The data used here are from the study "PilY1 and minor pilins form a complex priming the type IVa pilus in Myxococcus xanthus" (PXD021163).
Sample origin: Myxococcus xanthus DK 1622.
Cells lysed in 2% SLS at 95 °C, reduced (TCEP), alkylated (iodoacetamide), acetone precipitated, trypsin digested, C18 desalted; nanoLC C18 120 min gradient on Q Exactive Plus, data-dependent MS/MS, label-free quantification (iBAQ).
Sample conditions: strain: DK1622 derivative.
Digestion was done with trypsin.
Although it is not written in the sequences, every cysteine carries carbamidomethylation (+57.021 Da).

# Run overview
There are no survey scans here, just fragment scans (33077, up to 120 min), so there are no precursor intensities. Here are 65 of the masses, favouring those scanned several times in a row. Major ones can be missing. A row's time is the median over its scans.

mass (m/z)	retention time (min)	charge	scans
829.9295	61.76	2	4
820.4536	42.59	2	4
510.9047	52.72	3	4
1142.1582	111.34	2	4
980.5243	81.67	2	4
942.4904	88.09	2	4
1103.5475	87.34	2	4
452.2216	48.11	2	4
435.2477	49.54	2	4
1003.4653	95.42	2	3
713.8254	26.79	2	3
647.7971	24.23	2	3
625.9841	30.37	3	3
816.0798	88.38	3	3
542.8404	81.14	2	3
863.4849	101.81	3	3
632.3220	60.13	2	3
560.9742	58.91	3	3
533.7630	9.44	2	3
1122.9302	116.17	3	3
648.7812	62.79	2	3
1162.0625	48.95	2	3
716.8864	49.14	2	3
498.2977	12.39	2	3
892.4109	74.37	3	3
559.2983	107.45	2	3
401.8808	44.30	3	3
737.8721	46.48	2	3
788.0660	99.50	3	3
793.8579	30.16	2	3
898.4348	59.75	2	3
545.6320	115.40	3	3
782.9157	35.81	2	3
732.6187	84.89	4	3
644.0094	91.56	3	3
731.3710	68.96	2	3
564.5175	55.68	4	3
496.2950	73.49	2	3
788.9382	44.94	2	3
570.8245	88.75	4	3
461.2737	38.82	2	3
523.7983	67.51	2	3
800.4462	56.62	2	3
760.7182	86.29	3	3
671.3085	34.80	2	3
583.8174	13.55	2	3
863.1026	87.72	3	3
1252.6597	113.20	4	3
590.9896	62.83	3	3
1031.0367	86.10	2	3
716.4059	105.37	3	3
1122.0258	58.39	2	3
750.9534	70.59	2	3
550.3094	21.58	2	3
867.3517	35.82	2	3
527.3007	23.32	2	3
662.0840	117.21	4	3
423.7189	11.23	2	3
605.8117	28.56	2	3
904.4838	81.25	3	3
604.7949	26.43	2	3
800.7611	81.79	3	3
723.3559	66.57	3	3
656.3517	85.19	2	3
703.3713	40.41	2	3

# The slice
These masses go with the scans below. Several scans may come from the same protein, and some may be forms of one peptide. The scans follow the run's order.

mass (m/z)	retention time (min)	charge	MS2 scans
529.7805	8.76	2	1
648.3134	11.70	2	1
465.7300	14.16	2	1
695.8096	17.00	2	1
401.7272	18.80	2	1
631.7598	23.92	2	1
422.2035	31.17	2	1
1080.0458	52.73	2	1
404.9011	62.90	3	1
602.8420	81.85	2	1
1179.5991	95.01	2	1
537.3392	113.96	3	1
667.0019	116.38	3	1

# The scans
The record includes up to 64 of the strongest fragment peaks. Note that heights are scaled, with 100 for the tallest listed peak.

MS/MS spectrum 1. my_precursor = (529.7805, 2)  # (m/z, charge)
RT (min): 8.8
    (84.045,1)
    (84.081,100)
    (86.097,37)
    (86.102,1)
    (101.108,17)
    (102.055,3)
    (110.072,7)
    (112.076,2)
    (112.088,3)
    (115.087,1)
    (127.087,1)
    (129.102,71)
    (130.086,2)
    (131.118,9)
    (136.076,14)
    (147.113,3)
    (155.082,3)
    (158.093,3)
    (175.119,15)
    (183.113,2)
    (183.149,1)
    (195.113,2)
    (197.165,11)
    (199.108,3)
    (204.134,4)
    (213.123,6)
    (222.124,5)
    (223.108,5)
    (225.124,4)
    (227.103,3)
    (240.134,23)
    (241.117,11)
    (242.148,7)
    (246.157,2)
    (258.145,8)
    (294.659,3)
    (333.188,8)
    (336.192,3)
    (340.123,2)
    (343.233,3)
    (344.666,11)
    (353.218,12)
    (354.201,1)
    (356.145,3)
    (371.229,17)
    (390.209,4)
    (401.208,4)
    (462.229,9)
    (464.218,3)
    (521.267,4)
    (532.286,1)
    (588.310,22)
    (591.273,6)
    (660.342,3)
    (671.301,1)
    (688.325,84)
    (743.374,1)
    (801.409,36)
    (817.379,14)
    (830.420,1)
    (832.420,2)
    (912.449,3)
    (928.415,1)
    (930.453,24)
Putative peptide: KELPEESAR
Probability: 90%
Protein: Cysteine desulfurase IscS (iscS, Q1D2G6)
Explained peaks: 175.119 is y1; 246.157 is y2; 333.188 is y3; 462.229 is y4; 591.273 is y5; 688.325 is y6; 344.666 is y6 2+; 801.409 is y7; 401.208 is y7 2+; 930.453 is y8; 258.145 is b2; 371.229 is b3; 158.093 is y1-NH3; 223.108 is y4-NH3 2+; 671.301 is y6-NH3; 912.449 is y8-H2O; 240.134 is b2-H2O; 241.117 is b2-NH3; 353.218 is b3-H2O; 354.201 is b3-NH3; 101.108 is a1; 343.233 is a3; 521.267 is prec-NH3 2+; 199.108 is int PE-CO; 227.103 is int PE; 356.145 is int PEE; 84.045 is Imm-E-H2O; 84.081 is Imm-K-NH3; 86.097 is Imm-L/I; 102.055 is Imm-E; 112.088 is Imm-R-NH3

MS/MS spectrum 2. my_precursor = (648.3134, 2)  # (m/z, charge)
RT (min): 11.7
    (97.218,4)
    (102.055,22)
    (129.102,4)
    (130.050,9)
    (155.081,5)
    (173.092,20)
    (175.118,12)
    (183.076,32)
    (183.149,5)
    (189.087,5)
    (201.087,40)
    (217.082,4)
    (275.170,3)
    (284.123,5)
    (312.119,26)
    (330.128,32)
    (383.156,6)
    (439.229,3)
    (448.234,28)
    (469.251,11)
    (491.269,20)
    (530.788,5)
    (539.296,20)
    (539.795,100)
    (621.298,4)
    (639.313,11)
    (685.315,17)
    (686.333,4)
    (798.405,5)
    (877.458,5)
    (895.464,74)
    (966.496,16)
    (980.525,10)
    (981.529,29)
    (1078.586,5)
Putative peptide: EAEAPLSEGHGAK
Probability: 99%
Protein: Response regulator/GGDEF domain protein (MXAN_5340, Q1D1I3)
Explained peaks: 275.170 is y3; 469.251 is y5; 685.315 is y7; 798.405 is y8; 895.464 is y9; 448.234 is y9 2+; 966.496 is y10; 201.087 is b2; 330.128 is b3; 129.102 is y1-H2O; 877.458 is y9-H2O; 439.229 is y9-H2O 2+; 183.076 is b2-H2O; 312.119 is b3-H2O; 383.156 is b4-H2O; 102.055 is a1; 173.092 is a2; 639.313 is prec-H2O 2+; 189.087 is int SE-CO; 217.082 is int SE; 621.298 is int PLSEGH

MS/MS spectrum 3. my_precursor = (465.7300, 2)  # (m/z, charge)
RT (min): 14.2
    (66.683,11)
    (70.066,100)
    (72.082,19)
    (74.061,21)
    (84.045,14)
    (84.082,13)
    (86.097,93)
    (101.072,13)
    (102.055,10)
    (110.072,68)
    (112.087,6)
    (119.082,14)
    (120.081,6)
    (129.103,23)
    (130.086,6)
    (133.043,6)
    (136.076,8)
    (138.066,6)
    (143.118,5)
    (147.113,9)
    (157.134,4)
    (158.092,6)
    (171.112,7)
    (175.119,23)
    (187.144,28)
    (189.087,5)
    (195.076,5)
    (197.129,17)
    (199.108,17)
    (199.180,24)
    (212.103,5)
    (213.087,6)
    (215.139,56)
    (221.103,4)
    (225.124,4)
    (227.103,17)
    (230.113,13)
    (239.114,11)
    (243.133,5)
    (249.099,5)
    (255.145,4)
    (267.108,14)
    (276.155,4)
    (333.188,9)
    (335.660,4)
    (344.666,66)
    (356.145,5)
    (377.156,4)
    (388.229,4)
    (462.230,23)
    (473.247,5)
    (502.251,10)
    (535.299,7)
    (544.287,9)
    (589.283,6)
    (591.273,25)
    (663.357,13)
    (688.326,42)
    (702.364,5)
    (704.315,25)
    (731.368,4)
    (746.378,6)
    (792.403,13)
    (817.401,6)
Against scan 1, the neutral mass is about 128.10 Da lighter. Shared peaks include that scan's y1, y3, y4, y5, y6 and y6 2+. Shifted by that mass: that scan's b3 to 243.133 (b2 here).
Putative peptide: ELPEESAR
Probability: 99%
Protein: Cysteine desulfurase IscS (iscS, Q1D2G6)
Explained peaks: 175.119 is y1; 333.188 is y3; 462.230 is y4; 591.273 is y5; 688.326 is y6; 344.666 is y6 2+; 243.133 is b2; 158.092 is y1-NH3; 335.660 is y6-H2O 2+; 225.124 is b2-H2O; 102.055 is a1; 215.139 is a2; 199.108 is int PE-CO; 227.103 is int PE; 356.145 is int PEE; 70.066 is Imm-P; 84.045 is Imm-E-H2O; 86.097 is Imm-L/I; 112.087 is Imm-R-NH3
Looks chimeric with: IICASNPR (2+), giving 473.247 is y4; 544.287 is y5; 704.315 is y6; 817.401 is y7

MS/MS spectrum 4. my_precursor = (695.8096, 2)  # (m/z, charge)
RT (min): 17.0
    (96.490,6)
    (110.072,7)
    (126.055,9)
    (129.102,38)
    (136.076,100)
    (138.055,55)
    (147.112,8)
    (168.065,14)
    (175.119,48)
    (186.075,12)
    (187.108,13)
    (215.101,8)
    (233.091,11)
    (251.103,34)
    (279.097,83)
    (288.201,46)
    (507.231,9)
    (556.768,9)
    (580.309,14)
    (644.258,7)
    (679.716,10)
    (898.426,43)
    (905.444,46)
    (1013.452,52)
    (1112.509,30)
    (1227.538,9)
Putative peptide: YDVDSDETYRK
Probability: 99%
Protein: Cysteine desulfurase IscS (iscS, Q1D2G6)
Explained peaks: 147.112 is y1; 898.426 is y7; 1013.452 is y8; 507.231 is y8 2+; 1112.509 is y9; 556.768 is y9 2+; 1227.538 is y10; 279.097 is b2; 129.102 is y1-H2O; 251.103 is a2; 187.108 is int DV-CO; 215.101 is int DV; 136.076 is Imm-Y

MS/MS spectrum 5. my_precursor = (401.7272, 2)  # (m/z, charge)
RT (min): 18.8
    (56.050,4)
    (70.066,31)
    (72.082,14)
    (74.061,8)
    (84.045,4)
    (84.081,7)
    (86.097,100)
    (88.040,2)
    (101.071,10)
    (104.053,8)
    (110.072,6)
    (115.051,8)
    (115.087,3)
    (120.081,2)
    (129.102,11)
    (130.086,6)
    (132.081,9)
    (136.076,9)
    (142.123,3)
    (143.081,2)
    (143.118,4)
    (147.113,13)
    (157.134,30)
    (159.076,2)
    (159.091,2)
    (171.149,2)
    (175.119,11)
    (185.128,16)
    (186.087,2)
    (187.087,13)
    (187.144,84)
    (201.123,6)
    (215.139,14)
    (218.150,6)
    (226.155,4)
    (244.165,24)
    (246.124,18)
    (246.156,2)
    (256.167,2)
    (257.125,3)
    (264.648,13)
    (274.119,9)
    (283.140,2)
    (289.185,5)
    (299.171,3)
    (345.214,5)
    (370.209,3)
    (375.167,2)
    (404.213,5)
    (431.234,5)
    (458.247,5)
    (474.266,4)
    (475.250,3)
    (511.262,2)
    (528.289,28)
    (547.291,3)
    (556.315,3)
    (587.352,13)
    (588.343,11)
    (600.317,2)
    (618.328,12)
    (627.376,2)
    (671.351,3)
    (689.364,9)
Putative peptide: LAAAMTPK
Probability: 99%
Protein: Cysteine desulfurase IscS (iscS, Q1D2G6)
Explained peaks: 147.113 is y1; 244.165 is y2; 345.214 is y3; 547.291 is y5; 618.328 is y6; 689.364 is y7; 185.128 is b2; 256.167 is b3; 458.247 is b5; 129.102 is y1-H2O; 130.086 is y1-NH3; 226.155 is y2-H2O; 600.317 is y6-H2O; 671.351 is y7-H2O; 157.134 is a2; 115.087 is int AA-CO; 143.081 is int AA; 274.119 is int AAM; 375.167 is int AAMT; 70.066 is Imm-P; 74.061 is Imm-T; 84.081 is Imm-K-NH3; 86.097 is Imm-L/I; 104.053 is Imm-M

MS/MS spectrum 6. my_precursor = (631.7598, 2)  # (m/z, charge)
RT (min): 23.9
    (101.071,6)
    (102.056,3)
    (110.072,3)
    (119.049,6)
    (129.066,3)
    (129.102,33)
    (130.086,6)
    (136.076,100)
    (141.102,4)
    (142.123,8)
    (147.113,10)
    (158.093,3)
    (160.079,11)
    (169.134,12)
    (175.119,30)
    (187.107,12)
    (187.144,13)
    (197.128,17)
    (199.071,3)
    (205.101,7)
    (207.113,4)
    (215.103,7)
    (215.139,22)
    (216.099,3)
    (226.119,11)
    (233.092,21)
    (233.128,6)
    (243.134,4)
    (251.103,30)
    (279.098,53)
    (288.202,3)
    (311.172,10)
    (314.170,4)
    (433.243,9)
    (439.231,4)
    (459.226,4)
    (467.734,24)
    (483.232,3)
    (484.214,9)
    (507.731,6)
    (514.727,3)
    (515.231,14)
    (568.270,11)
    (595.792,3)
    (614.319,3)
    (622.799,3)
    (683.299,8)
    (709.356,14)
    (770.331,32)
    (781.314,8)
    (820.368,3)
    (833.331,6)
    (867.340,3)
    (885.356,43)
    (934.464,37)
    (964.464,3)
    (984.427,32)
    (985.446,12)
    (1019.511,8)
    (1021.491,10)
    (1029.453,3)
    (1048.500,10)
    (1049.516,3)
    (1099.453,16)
Compared with scan 4, this peptide measures about 128.10 Da lighter. Shared peaks include that scan's b2. Moved by the same mass: that scan's y7 to 770.331 (y6 here), y8 to 885.356 (y7 here), y9 to 984.427 (y8 here), y10 to 1099.453 (y9 here).
Putative peptide: YDVDSDETYR
Probability: 99%
Protein: Cysteine desulfurase IscS (iscS, Q1D2G6)
Explained peaks: 175.119 is y1; 439.231 is y3; 568.270 is y4; 683.299 is y5; 770.331 is y6; 885.356 is y7; 984.427 is y8; 1099.453 is y9; 279.098 is b2; 158.093 is y1-NH3; 867.340 is y7-H2O; 251.103 is a2; 187.107 is int DV-CO; 215.103 is int DV; 102.056 is Imm-E; 136.076 is Imm-Y

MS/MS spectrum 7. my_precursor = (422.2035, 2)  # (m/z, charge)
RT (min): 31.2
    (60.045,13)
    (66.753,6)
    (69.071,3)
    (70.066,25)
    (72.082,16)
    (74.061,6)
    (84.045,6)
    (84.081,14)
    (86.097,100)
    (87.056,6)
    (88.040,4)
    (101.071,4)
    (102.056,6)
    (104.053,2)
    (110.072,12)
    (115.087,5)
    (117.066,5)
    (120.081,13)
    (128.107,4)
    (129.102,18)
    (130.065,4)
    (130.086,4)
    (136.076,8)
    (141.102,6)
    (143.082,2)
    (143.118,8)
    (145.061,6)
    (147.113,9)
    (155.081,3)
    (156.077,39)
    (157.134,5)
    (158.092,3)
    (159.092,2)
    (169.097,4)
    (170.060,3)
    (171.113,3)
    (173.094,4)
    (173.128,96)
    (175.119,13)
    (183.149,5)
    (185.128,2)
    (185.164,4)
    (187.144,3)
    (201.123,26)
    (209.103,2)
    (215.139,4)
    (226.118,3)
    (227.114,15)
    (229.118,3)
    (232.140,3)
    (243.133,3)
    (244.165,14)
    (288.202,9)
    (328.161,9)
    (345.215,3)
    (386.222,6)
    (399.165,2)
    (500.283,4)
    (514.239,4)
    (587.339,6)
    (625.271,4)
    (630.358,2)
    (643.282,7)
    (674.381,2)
Putative peptide: SIEWTAH
Probability: 99%
Protein: Cysteine desulfurase IscS (iscS, Q1D2G6)
Explained peaks: 156.077 is y1; 227.114 is y2; 328.161 is y3; 514.239 is y4; 643.282 is y5; 201.123 is b2; 209.103 is y2-H2O; 625.271 is y5-H2O; 60.045 is a1; 173.128 is a2; 215.139 is int IE-CO; 243.133 is int IE; 74.061 is Imm-T; 84.045 is Imm-E-H2O; 86.097 is Imm-L/I; 102.056 is Imm-E; 110.072 is Imm-H; 159.092 is Imm-W

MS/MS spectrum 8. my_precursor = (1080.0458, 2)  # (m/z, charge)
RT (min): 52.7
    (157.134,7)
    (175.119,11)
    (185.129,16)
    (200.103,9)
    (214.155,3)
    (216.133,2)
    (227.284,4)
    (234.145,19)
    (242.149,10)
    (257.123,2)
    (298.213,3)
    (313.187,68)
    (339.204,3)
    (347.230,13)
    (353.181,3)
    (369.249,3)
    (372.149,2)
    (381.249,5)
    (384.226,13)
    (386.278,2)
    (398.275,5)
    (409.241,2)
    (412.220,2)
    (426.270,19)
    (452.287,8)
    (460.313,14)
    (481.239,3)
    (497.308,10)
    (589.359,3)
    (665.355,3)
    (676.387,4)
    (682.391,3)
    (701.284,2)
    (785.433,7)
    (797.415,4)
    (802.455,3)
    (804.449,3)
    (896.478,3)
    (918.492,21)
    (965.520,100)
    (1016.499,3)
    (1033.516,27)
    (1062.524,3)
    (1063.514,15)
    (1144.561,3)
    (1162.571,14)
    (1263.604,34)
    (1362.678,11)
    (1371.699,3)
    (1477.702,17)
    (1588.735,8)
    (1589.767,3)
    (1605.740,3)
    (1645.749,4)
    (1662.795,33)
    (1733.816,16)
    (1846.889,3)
Putative peptide: LAQLAGQDVTEDNQSELLSK
Probability: 99%
Protein: Cysteine desulfurase IscS (iscS, Q1D2G6)
Explained peaks: 234.145 is y2; 347.230 is y3; 460.313 is y4; 589.359 is y5; 676.387 is y6; 804.449 is y7; 918.492 is y8; 1033.516 is y9; 1162.571 is y10; 1263.604 is y11; 1362.678 is y12; 1477.702 is y13; 1605.740 is y14; 1662.795 is y15; 1733.816 is y16; 1846.889 is y17; 185.129 is b2; 313.187 is b3; 426.270 is b4; 497.308 is b5; 682.391 is b7; 797.415 is b8; 896.478 is b9; 216.133 is y2-H2O; 1016.499 is y9-NH3; 1144.561 is y10-H2O; 1588.735 is y14-NH3; 1645.749 is y15-NH3; 409.241 is b4-NH3; 665.355 is b7-NH3; 157.134 is a2; 398.275 is a4; 200.103 is int AQ; 214.155 is int QL-CO; 242.149 is int QL; 257.123 is int AGQ; 372.149 is int AGQD; 384.226 is int AQLA

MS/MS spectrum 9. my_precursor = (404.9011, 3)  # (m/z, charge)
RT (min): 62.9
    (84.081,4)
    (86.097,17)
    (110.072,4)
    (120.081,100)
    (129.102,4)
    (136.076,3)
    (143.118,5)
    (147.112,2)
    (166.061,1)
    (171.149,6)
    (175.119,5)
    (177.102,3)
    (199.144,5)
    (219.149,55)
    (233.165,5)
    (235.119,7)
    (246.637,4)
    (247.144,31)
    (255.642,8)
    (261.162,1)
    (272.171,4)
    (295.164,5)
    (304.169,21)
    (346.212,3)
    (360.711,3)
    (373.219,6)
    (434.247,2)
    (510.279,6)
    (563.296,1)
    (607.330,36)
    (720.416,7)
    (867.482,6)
Putative peptide: FVVFLPHTPR
Probability: 99%
Protein: Response regulator/GGDEF domain protein (MXAN_5340, Q1D1I3)
Explained peaks: 175.119 is y1; 272.171 is y2; 373.219 is y3; 510.279 is y4; 255.642 is y4 2+; 607.330 is y5; 304.169 is y5 2+; 720.416 is y6; 360.711 is y6 2+; 867.482 is y7; 434.247 is y7 2+; 247.144 is b2; 346.212 is b3; 246.637 is y4-H2O 2+; 295.164 is y5-H2O 2+; 219.149 is a2; 171.149 is int VV-CO; 199.144 is int VV; 233.165 is int FL-CO; 235.119 is int PH; 261.162 is int FL; 86.097 is Imm-L/I; 110.072 is Imm-H; 120.081 is Imm-F

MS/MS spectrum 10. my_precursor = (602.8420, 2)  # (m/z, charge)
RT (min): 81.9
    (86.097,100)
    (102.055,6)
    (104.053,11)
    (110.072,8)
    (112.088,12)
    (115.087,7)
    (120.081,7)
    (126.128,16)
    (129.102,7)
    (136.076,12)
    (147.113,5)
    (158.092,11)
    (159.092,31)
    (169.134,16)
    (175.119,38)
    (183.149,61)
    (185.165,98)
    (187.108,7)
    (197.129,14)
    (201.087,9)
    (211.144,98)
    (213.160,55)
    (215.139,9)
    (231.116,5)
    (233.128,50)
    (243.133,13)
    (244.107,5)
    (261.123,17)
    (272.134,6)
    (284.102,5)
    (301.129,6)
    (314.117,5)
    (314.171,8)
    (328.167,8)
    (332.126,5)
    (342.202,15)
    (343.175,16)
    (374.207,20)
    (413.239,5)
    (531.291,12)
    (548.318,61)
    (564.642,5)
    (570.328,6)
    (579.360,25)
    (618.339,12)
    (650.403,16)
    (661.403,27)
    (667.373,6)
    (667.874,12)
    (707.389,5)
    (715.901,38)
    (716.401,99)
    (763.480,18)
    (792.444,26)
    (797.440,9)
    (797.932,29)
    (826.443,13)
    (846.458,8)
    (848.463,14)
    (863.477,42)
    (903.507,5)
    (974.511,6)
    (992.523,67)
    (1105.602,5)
Putative peptide: VLEAMLPYLR
Probability: 99%
Protein: Cysteine desulfurase IscS (iscS, Q1D2G6)
Explained peaks: 175.119 is y1; 548.318 is y4; 661.403 is y5; 792.444 is y6; 863.477 is y7; 992.523 is y8; 1105.602 is y9; 213.160 is b2; 342.202 is b3; 413.239 is b4; 158.092 is y1-NH3; 531.291 is y4-NH3; 846.458 is y7-NH3; 974.511 is y8-H2O; 185.165 is a2; 183.149 is int LP-CO; 201.087 is int EA; 211.144 is int LP; 215.139 is int LE-CO; 233.128 is int PY-CO; 243.133 is int LE; 261.123 is int PY; 314.117 is int EAM-H2O; 314.171 is int LEA; 332.126 is int EAM; 374.207 is int LPY; 86.097 is Imm-L/I; 102.055 is Imm-E; 104.053 is Imm-M; 112.088 is Imm-R-NH3; 136.076 is Imm-Y

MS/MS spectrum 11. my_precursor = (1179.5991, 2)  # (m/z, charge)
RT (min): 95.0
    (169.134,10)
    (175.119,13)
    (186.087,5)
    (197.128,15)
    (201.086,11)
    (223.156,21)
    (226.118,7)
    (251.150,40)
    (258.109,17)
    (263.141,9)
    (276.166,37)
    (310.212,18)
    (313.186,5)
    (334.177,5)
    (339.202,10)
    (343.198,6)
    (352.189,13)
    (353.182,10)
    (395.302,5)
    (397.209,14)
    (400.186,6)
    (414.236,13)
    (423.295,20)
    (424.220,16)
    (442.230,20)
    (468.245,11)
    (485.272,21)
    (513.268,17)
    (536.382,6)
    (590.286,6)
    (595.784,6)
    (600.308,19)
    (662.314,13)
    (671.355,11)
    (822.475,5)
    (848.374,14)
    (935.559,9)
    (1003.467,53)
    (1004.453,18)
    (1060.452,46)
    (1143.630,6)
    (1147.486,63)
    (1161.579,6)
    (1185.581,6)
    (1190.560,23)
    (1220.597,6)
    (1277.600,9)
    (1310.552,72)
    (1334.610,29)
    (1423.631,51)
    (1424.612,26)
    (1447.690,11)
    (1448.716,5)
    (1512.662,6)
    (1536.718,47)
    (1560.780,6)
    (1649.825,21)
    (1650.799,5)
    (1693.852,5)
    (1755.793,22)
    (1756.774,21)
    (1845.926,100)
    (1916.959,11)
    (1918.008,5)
Putative peptide: AEGLAAPVLLLYSPDEEQADTR
Probability: 99%
Protein: Response regulator/GGDEF domain protein (MXAN_5340, Q1D1I3)
Explained peaks: 175.119 is y1; 276.166 is y2; 590.286 is y5; 848.374 is y7; 1060.452 is y9; 1147.486 is y10; 1310.552 is y11; 1423.631 is y12; 1536.718 is y13; 1845.926 is y16; 1916.959 is y17; 201.086 is b2; 258.109 is b3; 442.230 is b5; 513.268 is b6; 822.475 is b9; 935.559 is b10; 353.182 is b4-H2O; 424.220 is b5-H2O; 414.236 is a5; 485.272 is a6; 169.134 is int PV-CO; 197.128 is int PV; 310.212 is int PVL; 313.186 is int GLAA; 339.202 is int AAPV; 423.295 is int PVLL; 536.382 is int PVLLL

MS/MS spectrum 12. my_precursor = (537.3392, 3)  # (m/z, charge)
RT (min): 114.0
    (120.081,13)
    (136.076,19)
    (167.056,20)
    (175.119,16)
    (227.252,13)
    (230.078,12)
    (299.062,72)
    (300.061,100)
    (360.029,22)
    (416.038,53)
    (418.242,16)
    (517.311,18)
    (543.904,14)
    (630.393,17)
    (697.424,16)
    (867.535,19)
Putative peptide: KLALAEALGLLVSGVR
Probability: 90%
Protein: Response regulator/GGDEF domain protein (MXAN_5340, Q1D1I3)
Explained peaks: 175.119 is y1; 418.242 is y4; 517.311 is y5; 630.393 is y6; 697.424 is b7; 867.535 is b9

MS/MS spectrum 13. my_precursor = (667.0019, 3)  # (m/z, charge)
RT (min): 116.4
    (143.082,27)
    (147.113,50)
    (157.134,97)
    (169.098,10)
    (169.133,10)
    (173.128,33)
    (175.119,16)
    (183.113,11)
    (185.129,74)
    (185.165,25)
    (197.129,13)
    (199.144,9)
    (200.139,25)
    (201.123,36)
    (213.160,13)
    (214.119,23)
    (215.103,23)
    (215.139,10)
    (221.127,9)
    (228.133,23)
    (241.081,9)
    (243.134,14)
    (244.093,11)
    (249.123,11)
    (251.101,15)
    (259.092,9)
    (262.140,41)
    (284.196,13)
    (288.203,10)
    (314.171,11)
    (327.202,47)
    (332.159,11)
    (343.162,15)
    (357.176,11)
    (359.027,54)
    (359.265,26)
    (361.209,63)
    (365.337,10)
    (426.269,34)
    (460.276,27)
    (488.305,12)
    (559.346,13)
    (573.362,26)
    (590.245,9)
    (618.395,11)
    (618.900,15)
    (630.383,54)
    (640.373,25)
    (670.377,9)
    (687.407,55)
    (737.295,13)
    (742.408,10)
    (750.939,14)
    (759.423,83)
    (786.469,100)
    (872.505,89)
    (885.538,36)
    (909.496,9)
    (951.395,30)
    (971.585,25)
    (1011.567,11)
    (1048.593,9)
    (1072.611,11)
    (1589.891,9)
Putative peptide: FTTEEEVDYVVNLVVDK
Probability: 99%
Protein: Cysteine desulfurase IscS (iscS, Q1D2G6)
Explained peaks: 147.113 is y1; 262.140 is y2; 361.209 is y3; 460.276 is y4; 573.362 is y5; 687.407 is y6; 786.469 is y7; 885.538 is y8; 1048.593 is y9; 249.123 is b2; 737.295 is b6; 951.395 is b8; 670.377 is y6-NH3; 332.159 is b3-H2O; 590.245 is b5-H2O; 221.127 is a2; 314.171 is int VVD; 327.202 is int VNL; 426.269 is int VVNL

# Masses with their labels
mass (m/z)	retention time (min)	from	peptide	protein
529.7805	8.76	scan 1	KELPEESAR	iscS
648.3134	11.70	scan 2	EAEAPLSEGHGAK	Response regulator/GGDEF domain protein (Q1D1I3)
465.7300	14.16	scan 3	ELPEESAR	iscS
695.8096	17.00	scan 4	YDVDSDETYRK	iscS
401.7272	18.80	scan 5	LAAAMTPK	iscS
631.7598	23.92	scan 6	YDVDSDETYR	iscS
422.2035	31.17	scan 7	SIEWTAH	iscS
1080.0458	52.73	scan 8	LAQLAGQDVTEDNQSELLSK	iscS
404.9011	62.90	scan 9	FVVFLPHTPR	Response regulator/GGDEF domain protein (Q1D1I3)
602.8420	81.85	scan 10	VLEAMLPYLR	iscS
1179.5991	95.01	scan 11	AEGLAAPVLLLYSPDEEQADTR	Response regulator/GGDEF domain protein (Q1D1I3)
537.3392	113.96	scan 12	KLALAEALGLLVSGVR	Response regulator/GGDEF domain protein (Q1D1I3)
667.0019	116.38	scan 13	FTTEEEVDYVVNLVVDK	iscS

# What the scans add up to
- Scans 1, 3, 4, 5, 6, 7, 8, 10 and 13: 9 peptides of Cysteine desulfurase IscS (iscS, Q1D2G6). These scans cover residues 24-33, 133-163, 190-197, 314-322, 414-430 and 452-458 of its 458 residues.
- Scans 2, 9, 11 and 12: 4 peptides of Response regulator/GGDEF domain protein (MXAN_5340, Q1D1I3). These scans cover residues 68-89, 206-218, 427-442 and 455-464 of its 546 residues.